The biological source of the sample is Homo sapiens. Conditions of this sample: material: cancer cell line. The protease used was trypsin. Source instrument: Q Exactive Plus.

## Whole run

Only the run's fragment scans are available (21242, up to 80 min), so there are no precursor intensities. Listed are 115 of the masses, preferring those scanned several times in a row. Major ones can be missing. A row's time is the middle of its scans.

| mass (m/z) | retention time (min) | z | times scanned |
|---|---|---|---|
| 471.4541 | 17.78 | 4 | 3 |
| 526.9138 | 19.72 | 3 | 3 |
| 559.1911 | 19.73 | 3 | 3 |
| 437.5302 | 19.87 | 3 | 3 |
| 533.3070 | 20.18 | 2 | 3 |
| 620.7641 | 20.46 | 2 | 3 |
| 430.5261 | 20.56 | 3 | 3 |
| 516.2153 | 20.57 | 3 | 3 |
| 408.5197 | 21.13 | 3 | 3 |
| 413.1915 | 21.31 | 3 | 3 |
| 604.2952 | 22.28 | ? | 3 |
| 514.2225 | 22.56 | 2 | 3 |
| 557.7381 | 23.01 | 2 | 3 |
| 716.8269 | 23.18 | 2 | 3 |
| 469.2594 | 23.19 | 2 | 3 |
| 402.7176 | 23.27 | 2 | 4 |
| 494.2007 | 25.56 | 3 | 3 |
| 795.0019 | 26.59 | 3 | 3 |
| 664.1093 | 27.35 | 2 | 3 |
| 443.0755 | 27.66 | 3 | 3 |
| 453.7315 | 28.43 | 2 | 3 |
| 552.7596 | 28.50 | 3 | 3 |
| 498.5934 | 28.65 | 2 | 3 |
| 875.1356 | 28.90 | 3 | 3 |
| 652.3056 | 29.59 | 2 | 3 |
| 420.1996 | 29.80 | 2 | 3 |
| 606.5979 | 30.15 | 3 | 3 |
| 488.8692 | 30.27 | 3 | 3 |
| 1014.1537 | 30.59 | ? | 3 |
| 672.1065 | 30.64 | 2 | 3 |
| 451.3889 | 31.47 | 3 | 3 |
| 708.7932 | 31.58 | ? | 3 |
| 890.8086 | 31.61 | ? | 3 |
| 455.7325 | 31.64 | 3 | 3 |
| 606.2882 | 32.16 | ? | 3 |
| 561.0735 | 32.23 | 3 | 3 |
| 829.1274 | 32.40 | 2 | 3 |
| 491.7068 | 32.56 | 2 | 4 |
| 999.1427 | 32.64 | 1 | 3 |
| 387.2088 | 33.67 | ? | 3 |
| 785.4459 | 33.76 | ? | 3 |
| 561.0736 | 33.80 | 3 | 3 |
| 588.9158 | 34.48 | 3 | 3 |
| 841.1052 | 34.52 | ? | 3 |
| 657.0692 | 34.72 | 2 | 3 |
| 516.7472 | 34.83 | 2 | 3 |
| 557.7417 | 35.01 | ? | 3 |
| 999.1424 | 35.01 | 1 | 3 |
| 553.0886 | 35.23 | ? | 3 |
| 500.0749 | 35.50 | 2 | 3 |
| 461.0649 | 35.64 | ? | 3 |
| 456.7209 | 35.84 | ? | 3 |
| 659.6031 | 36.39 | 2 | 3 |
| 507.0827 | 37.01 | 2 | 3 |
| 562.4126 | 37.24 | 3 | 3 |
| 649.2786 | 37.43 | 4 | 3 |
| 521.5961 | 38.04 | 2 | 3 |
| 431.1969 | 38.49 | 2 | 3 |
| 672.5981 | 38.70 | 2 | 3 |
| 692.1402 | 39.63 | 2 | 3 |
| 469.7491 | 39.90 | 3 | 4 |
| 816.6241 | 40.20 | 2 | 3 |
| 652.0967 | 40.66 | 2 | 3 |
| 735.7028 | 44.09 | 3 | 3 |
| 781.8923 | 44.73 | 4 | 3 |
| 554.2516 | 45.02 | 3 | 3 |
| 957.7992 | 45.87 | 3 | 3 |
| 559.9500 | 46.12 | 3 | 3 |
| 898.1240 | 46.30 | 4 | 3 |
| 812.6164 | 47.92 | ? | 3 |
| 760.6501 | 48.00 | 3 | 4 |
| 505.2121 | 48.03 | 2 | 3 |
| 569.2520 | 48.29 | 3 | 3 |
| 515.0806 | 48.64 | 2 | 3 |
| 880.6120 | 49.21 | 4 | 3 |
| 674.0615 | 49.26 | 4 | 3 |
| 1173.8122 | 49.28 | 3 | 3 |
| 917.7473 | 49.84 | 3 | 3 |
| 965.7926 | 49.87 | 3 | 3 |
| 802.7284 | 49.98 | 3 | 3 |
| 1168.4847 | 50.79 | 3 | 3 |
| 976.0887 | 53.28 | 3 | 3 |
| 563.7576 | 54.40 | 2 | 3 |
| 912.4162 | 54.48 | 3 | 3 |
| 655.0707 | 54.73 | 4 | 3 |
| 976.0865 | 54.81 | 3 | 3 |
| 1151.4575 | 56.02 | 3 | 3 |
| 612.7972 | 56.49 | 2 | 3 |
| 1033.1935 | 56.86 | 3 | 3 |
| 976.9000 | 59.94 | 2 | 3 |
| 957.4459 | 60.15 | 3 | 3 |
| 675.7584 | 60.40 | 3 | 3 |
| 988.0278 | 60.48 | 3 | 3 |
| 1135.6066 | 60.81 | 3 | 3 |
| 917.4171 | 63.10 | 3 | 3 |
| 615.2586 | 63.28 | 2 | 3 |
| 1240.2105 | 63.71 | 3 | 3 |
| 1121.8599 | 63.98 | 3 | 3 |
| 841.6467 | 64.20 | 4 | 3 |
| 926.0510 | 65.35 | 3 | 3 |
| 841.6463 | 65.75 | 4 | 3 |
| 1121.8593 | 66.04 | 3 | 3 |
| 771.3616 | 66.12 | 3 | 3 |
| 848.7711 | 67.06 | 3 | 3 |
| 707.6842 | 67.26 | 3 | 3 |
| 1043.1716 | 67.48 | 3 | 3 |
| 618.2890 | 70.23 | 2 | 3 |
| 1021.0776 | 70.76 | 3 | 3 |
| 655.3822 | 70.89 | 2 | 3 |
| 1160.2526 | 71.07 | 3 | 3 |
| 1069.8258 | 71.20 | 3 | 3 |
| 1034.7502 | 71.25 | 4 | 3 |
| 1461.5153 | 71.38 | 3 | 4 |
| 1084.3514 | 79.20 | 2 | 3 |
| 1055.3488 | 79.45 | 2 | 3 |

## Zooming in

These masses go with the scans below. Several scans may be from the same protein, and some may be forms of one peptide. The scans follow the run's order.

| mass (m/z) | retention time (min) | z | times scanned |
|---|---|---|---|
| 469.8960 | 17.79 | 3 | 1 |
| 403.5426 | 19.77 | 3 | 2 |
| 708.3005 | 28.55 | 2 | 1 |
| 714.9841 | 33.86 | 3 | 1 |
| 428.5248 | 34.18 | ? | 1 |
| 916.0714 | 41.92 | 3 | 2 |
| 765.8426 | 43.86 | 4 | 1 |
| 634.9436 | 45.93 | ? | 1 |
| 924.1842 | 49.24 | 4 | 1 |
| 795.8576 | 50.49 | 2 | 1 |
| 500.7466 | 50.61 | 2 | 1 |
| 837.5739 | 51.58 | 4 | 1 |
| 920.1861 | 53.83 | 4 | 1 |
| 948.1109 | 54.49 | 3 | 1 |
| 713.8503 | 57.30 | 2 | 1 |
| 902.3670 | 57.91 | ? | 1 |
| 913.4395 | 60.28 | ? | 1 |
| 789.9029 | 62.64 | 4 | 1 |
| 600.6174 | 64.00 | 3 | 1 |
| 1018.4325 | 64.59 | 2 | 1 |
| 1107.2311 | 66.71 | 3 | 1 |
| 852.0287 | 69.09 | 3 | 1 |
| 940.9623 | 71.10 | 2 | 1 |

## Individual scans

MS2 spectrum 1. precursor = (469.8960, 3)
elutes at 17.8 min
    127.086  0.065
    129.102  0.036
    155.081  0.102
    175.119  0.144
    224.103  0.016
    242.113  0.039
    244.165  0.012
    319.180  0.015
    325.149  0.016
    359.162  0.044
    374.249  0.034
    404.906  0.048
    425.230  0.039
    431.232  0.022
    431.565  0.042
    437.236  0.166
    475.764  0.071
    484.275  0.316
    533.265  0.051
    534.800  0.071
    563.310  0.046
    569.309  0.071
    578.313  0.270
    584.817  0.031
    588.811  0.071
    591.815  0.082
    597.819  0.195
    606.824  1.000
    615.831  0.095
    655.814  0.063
Best match: PGSTPSRPSS(ph)AKR 0.35 / PGSTPSRPS(ph)SAKR 0.35 / PGSTPS(ph)RPSSAKR 0.30
Fragment matches for the leading candidate: a2 = 127.086; b2 = 155.081; y1 = 175.119; b3-H2O = 224.103; b3 = 242.113; b4-H2O = 325.149; y3 = 374.249; precursor-H3PO4^3+ = 437.236; y9-H3PO4^2+ = 484.275; y9^2+ = 533.265; y10-H3PO4^2+ = 534.800; y11-H3PO4^2+ = 578.313; y12-H3PO4^2+ = 606.824; y12^2+ = 655.814

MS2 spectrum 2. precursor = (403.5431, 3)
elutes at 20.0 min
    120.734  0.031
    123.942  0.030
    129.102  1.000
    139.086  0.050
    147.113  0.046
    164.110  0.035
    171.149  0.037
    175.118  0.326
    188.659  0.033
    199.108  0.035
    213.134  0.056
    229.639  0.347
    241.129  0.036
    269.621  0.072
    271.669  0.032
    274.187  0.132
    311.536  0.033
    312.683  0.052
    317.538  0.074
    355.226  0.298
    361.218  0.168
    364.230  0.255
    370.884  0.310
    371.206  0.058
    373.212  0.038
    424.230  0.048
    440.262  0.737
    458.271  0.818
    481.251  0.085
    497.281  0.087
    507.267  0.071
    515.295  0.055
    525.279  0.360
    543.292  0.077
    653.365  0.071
Best match: GVLS(ph)TRGPVSR 0.70 / GVLST(ph)RGPVSR 0.10 / something else 0.20
Fragment matches for the leading candidate: a2 = 129.102; b2-H2O = 139.086; y1 = 175.118; y4^2+ = 229.639; y3 = 361.218; precursor-H3PO4^3+ = 370.884; y4-H2O = 440.262; y4 = 458.271; y5-H2O = 497.281; y5 = 515.295; b7-H3PO4 = 653.365

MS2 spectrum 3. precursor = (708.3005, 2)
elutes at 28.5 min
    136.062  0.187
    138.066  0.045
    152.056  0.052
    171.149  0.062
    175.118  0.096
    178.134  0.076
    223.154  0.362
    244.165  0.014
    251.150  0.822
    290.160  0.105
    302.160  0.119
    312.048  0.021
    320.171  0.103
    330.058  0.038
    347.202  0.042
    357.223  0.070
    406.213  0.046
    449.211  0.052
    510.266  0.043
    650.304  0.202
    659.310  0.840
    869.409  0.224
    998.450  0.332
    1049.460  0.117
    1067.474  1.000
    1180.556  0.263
Best match: HLS(ph)EGTNSYATR 0.99
Fragment matches: y1 = 175.118; a2 = 223.154; b2 = 251.150; b3-H3PO4 = 320.171; y3 = 347.202; b4-H3PO4 = 449.211; y4 = 510.266; precursor-H3PO4^2+ = 659.310; y8 = 869.409; y9 = 998.450; y10-H3PO4 = 1067.474; y11-H3PO4 = 1180.556

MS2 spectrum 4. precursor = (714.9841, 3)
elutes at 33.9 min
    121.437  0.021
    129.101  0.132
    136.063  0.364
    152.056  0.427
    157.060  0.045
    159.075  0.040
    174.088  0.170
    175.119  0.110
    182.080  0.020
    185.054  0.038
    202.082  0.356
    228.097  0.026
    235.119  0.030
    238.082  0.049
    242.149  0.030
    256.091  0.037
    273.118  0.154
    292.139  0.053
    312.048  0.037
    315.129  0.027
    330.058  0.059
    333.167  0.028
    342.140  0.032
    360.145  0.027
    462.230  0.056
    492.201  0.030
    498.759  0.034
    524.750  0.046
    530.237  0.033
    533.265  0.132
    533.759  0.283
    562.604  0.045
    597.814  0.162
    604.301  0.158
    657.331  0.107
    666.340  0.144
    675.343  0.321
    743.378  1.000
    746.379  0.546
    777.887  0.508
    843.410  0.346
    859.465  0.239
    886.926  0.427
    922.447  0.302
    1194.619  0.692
Best match: NSASMS(ph)PGHPTHLAAAASAER 0.99
Fragment matches: internal-SA = 159.075; a2 = 174.088; y1 = 175.119; b2-NH3 = 185.054; b2 = 202.082; internal-HP = 235.119; b3-NH3 = 256.091; b3 = 273.118; internal-PGH = 292.139; b4-H2O = 342.140; b4 = 360.145; y4 = 462.230; y10^2+ = 498.759; y5 = 533.265; y12^2+ = 597.814; y6 = 604.301; y7-H2O = 657.331; y13^2+ = 666.340; y7 = 675.343; y15^2+ = 743.378; y8 = 746.379; y16-H3PO4^2+ = 777.887; y17-H3PO4^2+ = 843.410; y9 = 859.465; y18-H3PO4^2+ = 886.926; y19-H3PO4^2+ = 922.447; y12 = 1194.619

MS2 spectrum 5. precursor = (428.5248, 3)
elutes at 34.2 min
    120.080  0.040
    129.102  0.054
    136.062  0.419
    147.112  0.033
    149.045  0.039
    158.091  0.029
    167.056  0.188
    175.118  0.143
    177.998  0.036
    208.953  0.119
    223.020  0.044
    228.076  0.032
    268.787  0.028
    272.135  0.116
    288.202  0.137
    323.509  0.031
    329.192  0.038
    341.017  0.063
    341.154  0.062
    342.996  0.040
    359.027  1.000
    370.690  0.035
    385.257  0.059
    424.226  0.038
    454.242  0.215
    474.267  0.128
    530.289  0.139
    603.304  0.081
Best match: RDS(ph)LEEGELR 0.99
Fragment matches: y1-NH3 = 158.091; y1 = 175.118; b2 = 272.135; y2 = 288.202; b3-H3PO4 = 341.154; b4-H3PO4 = 454.242; y4 = 474.267; y5 = 603.304

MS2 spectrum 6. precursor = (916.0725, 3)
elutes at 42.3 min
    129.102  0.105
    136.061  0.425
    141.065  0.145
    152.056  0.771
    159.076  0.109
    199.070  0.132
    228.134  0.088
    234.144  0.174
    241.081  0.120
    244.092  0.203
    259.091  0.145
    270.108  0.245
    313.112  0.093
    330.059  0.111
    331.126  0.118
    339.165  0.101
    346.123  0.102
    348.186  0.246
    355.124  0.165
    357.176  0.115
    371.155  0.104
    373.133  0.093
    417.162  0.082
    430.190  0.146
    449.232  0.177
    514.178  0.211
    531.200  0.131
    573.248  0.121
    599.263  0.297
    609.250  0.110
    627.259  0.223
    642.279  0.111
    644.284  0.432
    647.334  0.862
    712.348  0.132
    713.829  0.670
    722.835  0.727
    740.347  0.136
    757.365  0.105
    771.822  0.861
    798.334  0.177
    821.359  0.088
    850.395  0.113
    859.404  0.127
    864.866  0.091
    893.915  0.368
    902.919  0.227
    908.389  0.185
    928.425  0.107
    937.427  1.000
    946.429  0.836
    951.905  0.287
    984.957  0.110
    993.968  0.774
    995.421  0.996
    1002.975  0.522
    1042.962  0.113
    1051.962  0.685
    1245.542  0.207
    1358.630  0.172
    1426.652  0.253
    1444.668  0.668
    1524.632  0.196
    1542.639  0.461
Best match: ASEENLLSSSSVPSADRDSS(ph)PTTNSK 0.75 / ASEENLLSSSSVPSADRDS(ph)SPTTNSK 0.20
Fragment matches for the leading candidate: y1-H2O = 129.102; b2-H2O = 141.065; b2 = 159.076; internal-NL = 228.134; y2 = 234.144; internal-EE-H2O = 241.081; internal-EN = 244.092; internal-EE = 259.091; b3-H2O = 270.108; internal-ENL-H2O = 339.165; internal-SEE = 346.123; y3 = 348.186; internal-EEN-H2O = 355.124; internal-ENL = 357.176; internal-PSAD = 371.155; internal-EEN = 373.133; b4 = 417.162; y4 = 449.232; b5-NH3 = 514.178; b5 = 531.200; b6-NH3 = 627.259; internal-PSADRD = 642.279; b6 = 644.284; y6 = 647.334; y14-H3PO4^2+ = 722.835; b7-NH3 = 740.347; b7 = 757.365; y14^2+ = 771.822; y15^2+ = 821.359; y17-H3PO4^2+ = 859.404; y16^2+ = 864.866; y18-H3PO4^2+ = 902.919; y17^2+ = 908.389; y19-H3PO4^2+ = 946.429; y18^2+ = 951.905; y19^2+ = 995.421; y20-H3PO4^2+ = 1002.975; y20-H2O^2+ = 1042.962; y20^2+ = 1051.962; y14-H3PO4 = 1444.668; y14-H2O = 1524.632; y14 = 1542.639

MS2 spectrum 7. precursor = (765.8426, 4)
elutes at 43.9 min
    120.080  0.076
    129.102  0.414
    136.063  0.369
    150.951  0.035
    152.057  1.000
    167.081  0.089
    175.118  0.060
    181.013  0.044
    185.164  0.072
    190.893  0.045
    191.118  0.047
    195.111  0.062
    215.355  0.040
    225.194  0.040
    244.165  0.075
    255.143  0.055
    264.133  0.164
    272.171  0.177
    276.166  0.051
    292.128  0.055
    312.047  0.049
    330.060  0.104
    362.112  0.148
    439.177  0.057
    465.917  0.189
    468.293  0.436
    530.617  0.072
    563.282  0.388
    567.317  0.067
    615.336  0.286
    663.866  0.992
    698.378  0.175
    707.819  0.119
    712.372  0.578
Best match: AFKPEETSSNS(ph)DPPS(ph)PPVLNNSHPVPR 0.25 / AFKPEETS(ph)SNSDPPS(ph)PPVLNNSHPVPR 0.25 / AFKPEETSS(ph)NSDPPS(ph)PPVLNNSHPVPR 0.20 / AFKPEET(ph)SSNSDPPS(ph)PPVLNNSHPVPR 0.15 / something else 0.15
Fragment matches for the leading candidate: immonium F = 120.080; y1 = 175.118; a2 = 191.118; internal-PP = 195.111; y2-NH3 = 255.143; y2 = 272.171; internal-PPS(ph) = 362.112; y4 = 468.293; y15^3+ = 563.282; y11^2+ = 615.336; y12^2+ = 663.866; y13-H3PO4^2+ = 698.378

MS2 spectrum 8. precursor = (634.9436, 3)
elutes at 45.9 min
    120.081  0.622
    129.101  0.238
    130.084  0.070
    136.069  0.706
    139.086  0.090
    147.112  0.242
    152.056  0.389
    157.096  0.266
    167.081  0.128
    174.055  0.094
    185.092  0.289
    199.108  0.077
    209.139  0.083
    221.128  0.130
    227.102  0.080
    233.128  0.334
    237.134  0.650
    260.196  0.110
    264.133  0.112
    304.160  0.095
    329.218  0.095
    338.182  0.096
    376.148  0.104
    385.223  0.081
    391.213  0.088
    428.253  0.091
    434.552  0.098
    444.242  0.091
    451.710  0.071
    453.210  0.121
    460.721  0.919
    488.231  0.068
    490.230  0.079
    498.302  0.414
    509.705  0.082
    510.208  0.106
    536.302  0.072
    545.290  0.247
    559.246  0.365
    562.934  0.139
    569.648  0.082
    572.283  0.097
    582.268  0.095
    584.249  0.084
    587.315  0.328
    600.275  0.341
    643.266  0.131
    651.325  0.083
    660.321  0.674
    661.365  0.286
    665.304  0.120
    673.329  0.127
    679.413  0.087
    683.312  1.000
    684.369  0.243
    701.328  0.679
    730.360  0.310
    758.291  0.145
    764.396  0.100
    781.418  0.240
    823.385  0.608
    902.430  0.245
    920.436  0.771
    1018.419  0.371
Best match: VHTDFTPSPYDTDS(ph)LK 0.95
Fragment matches: immonium F = 120.081; y1-H2O = 129.101; y1-NH3 = 130.084; y1 = 147.112; internal-PS-CO = 157.096; internal-PS-H2O = 167.081; internal-PS = 185.092; internal-TP = 199.108; a2 = 209.139; b2 = 237.134; y2 = 260.196; y3-H3PO4 = 329.218; b3 = 338.182; internal-PYD = 376.148; y4-H3PO4 = 444.242; b4 = 453.210; y8-H3PO4^2+ = 460.721; y8^2+ = 509.705; y5-H3PO4 = 545.290; a5 = 572.283; b5-H2O = 582.268; b5 = 600.275; y5 = 643.266; y6-H3PO4 = 660.321; a6 = 673.329; b6-H2O = 683.312; b6 = 701.328; y6 = 758.291; y7-H3PO4 = 823.385; y8-H3PO4 = 920.436; y8 = 1018.419

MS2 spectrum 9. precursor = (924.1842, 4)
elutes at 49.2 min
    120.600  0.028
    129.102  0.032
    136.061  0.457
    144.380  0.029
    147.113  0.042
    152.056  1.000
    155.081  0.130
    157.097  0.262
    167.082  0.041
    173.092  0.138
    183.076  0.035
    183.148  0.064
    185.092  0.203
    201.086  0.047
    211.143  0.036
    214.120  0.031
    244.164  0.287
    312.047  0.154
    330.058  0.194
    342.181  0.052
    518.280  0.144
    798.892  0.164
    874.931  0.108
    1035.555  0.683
Best match: EAPS(ph)PLMIHSPQM(ox)SQFQSLTHQSPPQQNVQPK 0.15 / EAPS(ph)PLM(ox)IHSPQMSQFQSLTHQSPPQQNVQPK 0.15 / EAPSPLM(ox)IHS(ph)PQMSQFQSLTHQSPPQQNVQPK 0.10 / EAPSPLM(ox)IHSPQMSQFQSLTHQS(ph)PPQQNVQPK 0.10 / something else 0.50
Fragment matches for the leading candidate: y1-H2O = 129.102; y1 = 147.113; a2 = 173.092; b2-H2O = 183.076; b2 = 201.086; y2 = 244.164; internal-PLM = 342.181; y9^2+ = 518.280; y9 = 1035.555

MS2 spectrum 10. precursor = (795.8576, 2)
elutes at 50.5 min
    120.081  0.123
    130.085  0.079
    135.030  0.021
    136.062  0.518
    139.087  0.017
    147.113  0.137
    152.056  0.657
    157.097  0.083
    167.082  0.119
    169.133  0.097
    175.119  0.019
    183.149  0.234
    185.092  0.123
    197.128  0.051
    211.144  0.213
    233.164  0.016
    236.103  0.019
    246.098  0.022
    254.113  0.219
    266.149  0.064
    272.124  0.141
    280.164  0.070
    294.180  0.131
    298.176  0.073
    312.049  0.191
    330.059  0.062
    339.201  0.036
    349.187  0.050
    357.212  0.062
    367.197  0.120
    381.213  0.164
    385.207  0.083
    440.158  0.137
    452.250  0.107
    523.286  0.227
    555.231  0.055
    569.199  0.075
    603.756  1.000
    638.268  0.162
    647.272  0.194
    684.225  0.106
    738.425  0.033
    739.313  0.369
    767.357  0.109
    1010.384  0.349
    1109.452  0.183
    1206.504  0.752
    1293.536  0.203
Best match: LPSSPVY(ph)EDAASFK 0.99
Fragment matches: immonium F = 120.081; y1-NH3 = 130.085; y1 = 147.113; internal-PS-CO = 157.097; internal-PS-H2O = 167.082; internal-PV-CO = 169.133; a2 = 183.149; internal-PS = 185.092; internal-PV = 197.128; b2 = 211.144; internal-PSS-H2O = 254.113; internal-PSS = 272.124; b3-H2O = 280.164; y2 = 294.180; b3 = 298.176; a4 = 357.212; b4-H2O = 367.197; y3 = 381.213; b4 = 385.207; internal-PVY(ph) = 440.158; y4 = 452.250; y5 = 523.286; y9^2+ = 555.231; internal-PVY(ph)E = 569.199; y10^2+ = 603.756; y11-H2O^2+ = 638.268; y11^2+ = 647.272; internal-PVY(ph)ED = 684.225; y13^2+ = 739.313; y7 = 767.357; y8 = 1010.384; y9 = 1109.452; y10 = 1206.504; y11 = 1293.536

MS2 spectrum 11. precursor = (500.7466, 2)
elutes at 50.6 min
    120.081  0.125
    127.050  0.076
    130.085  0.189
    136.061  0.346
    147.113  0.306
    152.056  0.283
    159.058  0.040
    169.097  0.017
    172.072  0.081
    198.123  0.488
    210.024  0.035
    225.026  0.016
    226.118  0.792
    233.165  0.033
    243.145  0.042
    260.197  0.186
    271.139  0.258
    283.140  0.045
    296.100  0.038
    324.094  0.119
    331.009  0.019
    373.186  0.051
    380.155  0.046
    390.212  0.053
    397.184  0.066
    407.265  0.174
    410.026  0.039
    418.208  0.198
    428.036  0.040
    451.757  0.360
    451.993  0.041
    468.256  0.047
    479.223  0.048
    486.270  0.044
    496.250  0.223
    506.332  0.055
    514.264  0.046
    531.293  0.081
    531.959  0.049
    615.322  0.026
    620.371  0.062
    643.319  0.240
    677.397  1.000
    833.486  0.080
Best match: S(ph)GVGNVFIK 0.99
Fragment matches: immonium F = 120.081; b2-H3PO4 = 127.050; y1-NH3 = 130.085; y1 = 147.113; internal-GN = 172.072; b2 = 225.026; b3-H3PO4 = 226.118; y2 = 260.197; internal-VGN = 271.139; b4-H3PO4 = 283.140; a3 = 296.100; b3 = 324.094; b5-H3PO4 = 397.184; y3 = 407.265; internal-GNVF = 418.208; precursor-H3PO4^2+ = 451.757; b6-H3PO4 = 496.250; y4 = 506.332; y5 = 620.371; b7-H3PO4 = 643.319; y6 = 677.397; y8 = 833.486

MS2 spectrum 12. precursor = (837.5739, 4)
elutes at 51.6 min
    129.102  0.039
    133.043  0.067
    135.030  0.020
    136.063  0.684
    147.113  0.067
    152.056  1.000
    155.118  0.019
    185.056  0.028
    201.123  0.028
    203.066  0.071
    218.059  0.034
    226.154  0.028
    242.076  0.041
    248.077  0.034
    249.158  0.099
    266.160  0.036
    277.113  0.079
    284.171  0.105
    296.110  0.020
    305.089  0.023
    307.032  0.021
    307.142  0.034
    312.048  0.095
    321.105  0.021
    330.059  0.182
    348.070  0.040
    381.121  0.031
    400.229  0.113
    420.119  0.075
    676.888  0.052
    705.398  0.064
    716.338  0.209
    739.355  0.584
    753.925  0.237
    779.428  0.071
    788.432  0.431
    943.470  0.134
Best match: DSGC(cam)YIS(ph)SGNS(ph)DNGKEDLESENLSDMVHK 0.10 / DSGC(cam)YIS(ph)SGNSDNGKEDLES(ph)ENLSDMVHK 0.10 / DSGC(cam)YIS(ph)S(ph)GNSDNGKEDLESENLSDMVHK 0.10 / DSGC(cam)YISS(ph)GNS(ph)DNGKEDLESENLSDMVHK 0.05 / something else 0.65
Fragment matches for the leading candidate: y1-H2O = 129.102; immonium C(cam) = 133.043; y1 = 147.113; b2-H2O = 185.056; b2 = 203.066; b3-H2O = 242.076; y2-H2O = 266.160; y2 = 284.171; b4 = 420.119; y6 = 716.338; y8 = 943.470

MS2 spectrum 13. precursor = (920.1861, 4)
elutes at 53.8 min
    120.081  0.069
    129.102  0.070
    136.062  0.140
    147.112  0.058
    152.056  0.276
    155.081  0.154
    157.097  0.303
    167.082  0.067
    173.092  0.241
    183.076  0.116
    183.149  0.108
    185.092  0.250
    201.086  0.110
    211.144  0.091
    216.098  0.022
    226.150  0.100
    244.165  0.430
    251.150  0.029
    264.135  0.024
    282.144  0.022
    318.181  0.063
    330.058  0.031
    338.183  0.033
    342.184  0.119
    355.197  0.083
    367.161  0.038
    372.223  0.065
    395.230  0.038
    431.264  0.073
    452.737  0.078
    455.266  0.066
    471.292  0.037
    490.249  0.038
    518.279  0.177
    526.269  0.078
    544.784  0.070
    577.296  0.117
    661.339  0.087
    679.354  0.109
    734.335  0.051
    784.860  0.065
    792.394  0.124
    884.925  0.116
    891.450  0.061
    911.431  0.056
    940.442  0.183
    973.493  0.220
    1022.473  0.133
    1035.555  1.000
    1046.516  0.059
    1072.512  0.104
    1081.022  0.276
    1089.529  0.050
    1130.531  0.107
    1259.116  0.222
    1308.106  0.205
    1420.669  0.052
Best match: EAPSPLMIHSPQMSQFQSLTHQS(ph)PPQQNVQPK 0.85 / something else 0.15
Fragment matches: immonium F = 120.081; y1-H2O = 129.102; y1 = 147.112; internal-PS-CO = 157.097; internal-PS-H2O = 167.082; a2 = 173.092; b2-H2O = 183.076; internal-PL-CO = 183.149; internal-PS = 185.092; b2 = 201.086; internal-PL = 211.144; internal-SQ = 216.098; y2 = 244.165; internal-IH = 251.150; internal-PSP-H2O = 264.135; internal-PSP = 282.144; internal-IHS = 338.183; internal-PLM = 342.184; y3-NH3 = 355.197; b4-H2O = 367.161; y3 = 372.223; internal-PSPL = 395.230; internal-PLMI = 455.266; y4 = 471.292; y9^2+ = 518.279; internal-PSPLM = 526.269; b6-H2O = 577.296; internal-PLMIHS = 679.354; y12^2+ = 734.335; y13^2+ = 784.860; y15^2+ = 884.925; y16-NH3^2+ = 940.442; y17-H3PO4^2+ = 973.493; y17^2+ = 1022.473; y9 = 1035.555; y22-H3PO4^2+ = 1259.116; y22^2+ = 1308.106

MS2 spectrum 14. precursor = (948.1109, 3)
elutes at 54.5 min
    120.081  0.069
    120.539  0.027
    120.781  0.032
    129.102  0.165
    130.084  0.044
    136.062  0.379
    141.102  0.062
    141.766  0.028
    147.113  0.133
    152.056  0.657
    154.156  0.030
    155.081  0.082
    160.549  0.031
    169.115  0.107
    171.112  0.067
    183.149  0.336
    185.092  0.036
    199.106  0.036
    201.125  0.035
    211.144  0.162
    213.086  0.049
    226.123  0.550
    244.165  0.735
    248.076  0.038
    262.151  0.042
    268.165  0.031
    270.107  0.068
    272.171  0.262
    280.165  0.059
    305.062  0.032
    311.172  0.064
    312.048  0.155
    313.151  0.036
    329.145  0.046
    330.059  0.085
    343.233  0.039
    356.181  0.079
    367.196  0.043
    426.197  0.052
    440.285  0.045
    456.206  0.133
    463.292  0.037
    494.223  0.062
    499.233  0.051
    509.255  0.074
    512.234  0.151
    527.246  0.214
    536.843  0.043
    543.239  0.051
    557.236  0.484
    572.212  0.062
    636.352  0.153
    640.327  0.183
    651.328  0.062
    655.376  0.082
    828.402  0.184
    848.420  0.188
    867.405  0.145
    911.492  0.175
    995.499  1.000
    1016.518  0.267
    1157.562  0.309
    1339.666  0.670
Best match: unknown

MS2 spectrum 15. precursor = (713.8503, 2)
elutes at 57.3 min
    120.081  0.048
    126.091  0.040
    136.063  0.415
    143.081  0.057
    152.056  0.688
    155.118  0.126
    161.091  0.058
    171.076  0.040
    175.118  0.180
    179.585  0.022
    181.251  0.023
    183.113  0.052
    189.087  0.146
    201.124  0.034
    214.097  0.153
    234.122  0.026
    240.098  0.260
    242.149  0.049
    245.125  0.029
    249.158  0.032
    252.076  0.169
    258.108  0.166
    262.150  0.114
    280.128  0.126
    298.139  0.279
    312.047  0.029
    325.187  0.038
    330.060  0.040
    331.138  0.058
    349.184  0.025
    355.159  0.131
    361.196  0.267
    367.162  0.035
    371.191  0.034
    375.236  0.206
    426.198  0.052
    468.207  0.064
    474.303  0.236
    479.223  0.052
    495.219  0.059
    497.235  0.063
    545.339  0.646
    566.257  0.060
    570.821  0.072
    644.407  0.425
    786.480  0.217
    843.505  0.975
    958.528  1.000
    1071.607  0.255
Best match: TSS(ph)LDGAAVAVLSR 0.95
Fragment matches: internal-AA = 143.081; a2 = 161.091; b2-H2O = 171.076; y1 = 175.118; internal-LS-H2O = 183.113; b2 = 189.087; internal-LS = 201.124; internal-AAV = 242.149; y2-NH3 = 245.125; b3-H3PO4 = 258.108; y2 = 262.150; b4-H3PO4 = 371.191; y3 = 375.236; y4 = 474.303; y5 = 545.339; y12-H3PO4^2+ = 570.821; y6 = 644.407; y8 = 786.480; y9 = 843.505; y10 = 958.528; y11 = 1071.607

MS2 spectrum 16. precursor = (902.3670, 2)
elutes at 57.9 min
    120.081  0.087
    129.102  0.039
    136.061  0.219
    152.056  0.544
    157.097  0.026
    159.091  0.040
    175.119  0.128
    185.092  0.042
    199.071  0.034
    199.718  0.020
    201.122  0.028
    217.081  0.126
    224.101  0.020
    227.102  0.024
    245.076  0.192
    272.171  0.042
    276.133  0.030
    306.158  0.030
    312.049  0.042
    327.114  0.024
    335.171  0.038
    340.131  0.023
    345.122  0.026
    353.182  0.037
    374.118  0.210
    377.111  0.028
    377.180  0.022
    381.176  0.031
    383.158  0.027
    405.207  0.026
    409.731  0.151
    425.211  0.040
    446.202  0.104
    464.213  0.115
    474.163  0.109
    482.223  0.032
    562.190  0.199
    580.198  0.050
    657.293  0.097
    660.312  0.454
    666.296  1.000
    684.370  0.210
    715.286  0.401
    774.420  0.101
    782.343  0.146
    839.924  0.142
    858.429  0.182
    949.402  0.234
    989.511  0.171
Best match: (pyro)-QSSLT(ph)FQSSDPEQMR 0.55 / (pyro)-QSS(ph)LTFQSSDPEQMR 0.35
Fragment matches for the leading candidate: immonium F = 120.081; y1 = 175.119; b2 = 199.071; y2 = 306.158; b4-H2O = 381.176; b5-H3PO4 = 482.223; b5-H2O = 562.190; b5 = 580.198; y5 = 660.312; y8 = 949.402

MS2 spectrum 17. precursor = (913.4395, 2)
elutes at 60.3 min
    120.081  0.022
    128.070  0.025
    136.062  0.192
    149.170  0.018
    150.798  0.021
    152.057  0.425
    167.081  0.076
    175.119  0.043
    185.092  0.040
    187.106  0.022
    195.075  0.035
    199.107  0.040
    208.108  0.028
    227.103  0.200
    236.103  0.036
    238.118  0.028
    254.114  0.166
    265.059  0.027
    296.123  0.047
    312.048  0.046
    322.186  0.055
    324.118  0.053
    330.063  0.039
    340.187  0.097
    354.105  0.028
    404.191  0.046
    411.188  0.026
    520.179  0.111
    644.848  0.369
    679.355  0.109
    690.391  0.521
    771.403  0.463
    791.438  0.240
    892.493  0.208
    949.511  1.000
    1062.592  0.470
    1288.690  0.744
Best match: VSS(ph)PSPELGTTPASIFR 0.65 / VSSPS(ph)PELGTTPASIFR 0.35
Fragment matches for the leading candidate: immonium F = 120.081; internal-PS-H2O = 167.081; y1 = 175.119; internal-PS = 185.092; b2 = 187.106; internal-TP = 199.107; internal-PE = 227.103; internal-S(ph)P = 265.059; y2 = 322.186; internal-PEL = 340.187; b3 = 354.105; internal-PSPE = 411.188; b5-H2O = 520.179; y12^2+ = 644.848; y13-H2O^2+ = 679.355; y6 = 690.391; y15-H3PO4^2+ = 771.403; y7 = 791.438; y8 = 892.493; y9 = 949.511; y10 = 1062.592; y12 = 1288.690

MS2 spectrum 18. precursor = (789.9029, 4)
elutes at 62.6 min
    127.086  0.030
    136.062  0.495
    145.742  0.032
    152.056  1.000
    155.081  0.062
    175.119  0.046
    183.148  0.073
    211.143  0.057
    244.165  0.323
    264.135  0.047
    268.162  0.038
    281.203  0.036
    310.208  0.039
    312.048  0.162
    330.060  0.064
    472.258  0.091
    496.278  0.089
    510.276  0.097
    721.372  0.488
Best match: RPQQPNPPSAPLVPGLLDQSNPLST(ph)PMPK 0.25 / RPQQPNPPS(ph)APLVPGLLDQSNPLSTPMPK 0.15 / RPQQPNPPSAPLVPGLLDQSNPLS(ph)TPMPK 0.10 / RPQQPNPPSAPLVPGLLDQS(ph)NPLSTPMPK 0.05 / something else 0.45
Fragment matches for the leading candidate: y2 = 244.165; y4 = 472.258; internal-PGLLD = 496.278; b4 = 510.276; b6 = 721.372

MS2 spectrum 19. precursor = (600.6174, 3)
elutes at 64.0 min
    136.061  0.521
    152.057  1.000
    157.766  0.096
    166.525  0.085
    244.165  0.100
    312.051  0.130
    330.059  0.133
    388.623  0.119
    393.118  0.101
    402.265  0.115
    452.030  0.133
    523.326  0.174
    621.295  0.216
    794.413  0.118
Best match: S(ph)PQQTVPYVVPLS(ph)PK 0.50 / SPQQT(ph)VPYVVPLS(ph)PK 0.05 / SPQQTVPY(ph)VVPLS(ph)PK 0.05 / something else 0.40
Fragment matches for the leading candidate: y2 = 244.165; b3 = 393.118; y5-H3PO4 = 523.326; y5 = 621.295

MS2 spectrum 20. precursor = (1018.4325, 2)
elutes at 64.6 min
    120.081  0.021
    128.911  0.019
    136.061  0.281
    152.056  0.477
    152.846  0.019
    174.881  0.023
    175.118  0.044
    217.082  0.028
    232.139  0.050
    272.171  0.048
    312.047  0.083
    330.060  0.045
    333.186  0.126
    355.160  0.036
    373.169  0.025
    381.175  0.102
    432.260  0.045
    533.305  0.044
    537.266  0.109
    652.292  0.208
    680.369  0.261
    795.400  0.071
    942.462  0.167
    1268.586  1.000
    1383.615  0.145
Best match: VGDTS(ph)LDPNDFDFTVTGR 0.90 / VGDT(ph)SLDPNDFDFTVTGR 0.05
Fragment matches for the leading candidate: immonium F = 120.081; y1 = 175.118; internal-DT = 217.082; y2 = 232.139; y3 = 333.186; b4-H2O = 355.160; b4 = 373.169; y4 = 432.260; y5 = 533.305; y6 = 680.369; y7 = 795.400; y8 = 942.462; y11 = 1268.586; y12 = 1383.615

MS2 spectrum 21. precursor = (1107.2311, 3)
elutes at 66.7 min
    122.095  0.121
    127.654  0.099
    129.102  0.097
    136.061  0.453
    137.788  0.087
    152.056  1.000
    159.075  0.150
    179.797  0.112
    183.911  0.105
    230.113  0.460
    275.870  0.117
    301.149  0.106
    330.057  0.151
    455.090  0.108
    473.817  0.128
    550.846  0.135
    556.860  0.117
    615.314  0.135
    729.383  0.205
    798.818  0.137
Best match: SAAASNLSGLSLQEAQQILNVSKLS(ph)PEEVQK 0.45 / SAAASNLSGLSLQEAQQILNVS(ph)KLSPEEVQK 0.05 / something else 0.50
Fragment matches for the leading candidate: y1-H2O = 129.102; b2 = 159.075; b3 = 230.113; b4 = 301.149; b7 = 615.314; y6 = 729.383

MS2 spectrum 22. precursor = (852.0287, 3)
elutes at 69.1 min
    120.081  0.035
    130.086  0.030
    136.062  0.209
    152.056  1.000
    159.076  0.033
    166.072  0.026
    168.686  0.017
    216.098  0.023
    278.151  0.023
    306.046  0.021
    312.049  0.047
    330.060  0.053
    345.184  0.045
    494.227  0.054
Best match: ASSQVLSES(ph)PSQDSLDAFMSEMK 0.25 / ASSQVLSESPSQDS(ph)LDAFMSEMK 0.10 / ASS(ph)QVLSESPSQDSLDAFMSEMK 0.05 / ASSQVLSESPS(ph)QDSLDAFMSEMK 0.05 / something else 0.55
Fragment matches for the leading candidate: immonium F = 120.081; y1-NH3 = 130.086; b2 = 159.076; y2 = 278.151; y4 = 494.227

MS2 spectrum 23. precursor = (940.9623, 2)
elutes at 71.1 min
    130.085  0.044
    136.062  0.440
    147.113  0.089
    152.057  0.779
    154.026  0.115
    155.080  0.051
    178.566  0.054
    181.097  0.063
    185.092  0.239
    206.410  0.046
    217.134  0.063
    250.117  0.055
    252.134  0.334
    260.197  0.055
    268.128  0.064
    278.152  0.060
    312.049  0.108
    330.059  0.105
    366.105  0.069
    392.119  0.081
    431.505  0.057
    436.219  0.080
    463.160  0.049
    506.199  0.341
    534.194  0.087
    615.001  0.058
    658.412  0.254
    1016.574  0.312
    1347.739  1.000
Best match: SPT(ph)PAPFSPFNPTSLIK 0.90 / S(ph)PTPAPFSPFNPTSLIK 0.05
Fragment matches for the leading candidate: y1-NH3 = 130.085; y1 = 147.113; b2 = 185.092; y2 = 260.197; b3-H3PO4 = 268.128; b3 = 366.105; b5-H3PO4 = 436.219; b4 = 463.160; a5 = 506.199; b5 = 534.194; y6 = 658.412; y9 = 1016.574; y12 = 1347.739

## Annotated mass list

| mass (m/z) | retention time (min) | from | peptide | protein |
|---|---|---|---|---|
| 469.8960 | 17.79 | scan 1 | PGSTPSRPSS(ph)AKR (site uncertain) | MAPRE2 |
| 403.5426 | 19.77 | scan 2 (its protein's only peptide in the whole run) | GVLS(ph)TRGPVSR (site uncertain) | KHDRBS3 (rests on one peptide) |
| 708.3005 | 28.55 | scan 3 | HLS(ph)EGTNSYATR | MORC3 |
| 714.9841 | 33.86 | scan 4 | NSASMS(ph)PGHPTHLAAAASAER | NCOR1 |
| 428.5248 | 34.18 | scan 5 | RDS(ph)LEEGELR | CDK11A (or a close relative) |
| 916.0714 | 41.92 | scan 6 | ASEENLLSSSSVPSADRDSS(ph)PTTNSK (site uncertain) | EIF4ENIF1 |
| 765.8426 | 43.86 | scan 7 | AFKPEETSSNS(ph)DPPS(ph)PPVLNNSHPVPR (site uncertain) | ZFC3H1 |
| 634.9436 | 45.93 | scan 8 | VHTDFTPSPYDTDS(ph)LK | SAMSN1 (or a close relative) |
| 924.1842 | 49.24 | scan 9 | EAPS(ph)PLMIHSPQM(ox)SQFQSLTHQSPPQQNVQPK (only a guess) | BRD4, if the peptide is right |
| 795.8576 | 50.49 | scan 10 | LPSSPVY(ph)EDAASFK | CTTN |
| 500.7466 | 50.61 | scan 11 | S(ph)GVGNVFIK | PABPC4 (or a close relative) |
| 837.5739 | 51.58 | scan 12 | DSGC(cam)YIS(ph)SGNS(ph)DNGKEDLESENLSDMVHK (only a guess) | SAMSN1, if the peptide is right |
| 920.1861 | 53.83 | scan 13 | EAPSPLMIHSPQMSQFQSLTHQS(ph)PPQQNVQPK | BRD4 |
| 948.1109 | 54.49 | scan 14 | unassigned | - |
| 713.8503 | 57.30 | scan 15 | TSS(ph)LDGAAVAVLSR | ARHGAP22 (or a close relative) |
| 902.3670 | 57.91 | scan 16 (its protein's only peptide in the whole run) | (pyro)-QSSLT(ph)FQSSDPEQMR (site uncertain) | COBLL1 (rests on one peptide) |
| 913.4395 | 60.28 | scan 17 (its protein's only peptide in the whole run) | VSS(ph)PSPELGTTPASIFR (site uncertain) | GAS2L1 (rests on one peptide) |
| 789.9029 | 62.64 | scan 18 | RPQQPNPPSAPLVPGLLDQSNPLST(ph)PMPK (only a guess) | GTF3C2, if the peptide is right |
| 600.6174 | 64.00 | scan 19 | S(ph)PQQTVPYVVPLS(ph)PK (only a guess) | SCML2, if the peptide is right |
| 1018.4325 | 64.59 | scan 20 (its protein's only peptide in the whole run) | VGDTS(ph)LDPNDFDFTVTGR (site uncertain) | MECP2 (rests on one peptide) |
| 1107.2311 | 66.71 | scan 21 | SAAASNLSGLSLQEAQQILNVSKLS(ph)PEEVQK (only a guess) | CORO7 (or a close relative), if the peptide is right |
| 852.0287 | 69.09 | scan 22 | ASSQVLSES(ph)PSQDSLDAFMSEMK (only a guess) | SLC4A1AP, if the peptide is right |
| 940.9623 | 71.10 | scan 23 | SPT(ph)PAPFSPFNPTSLIK (site uncertain) | ELF4 |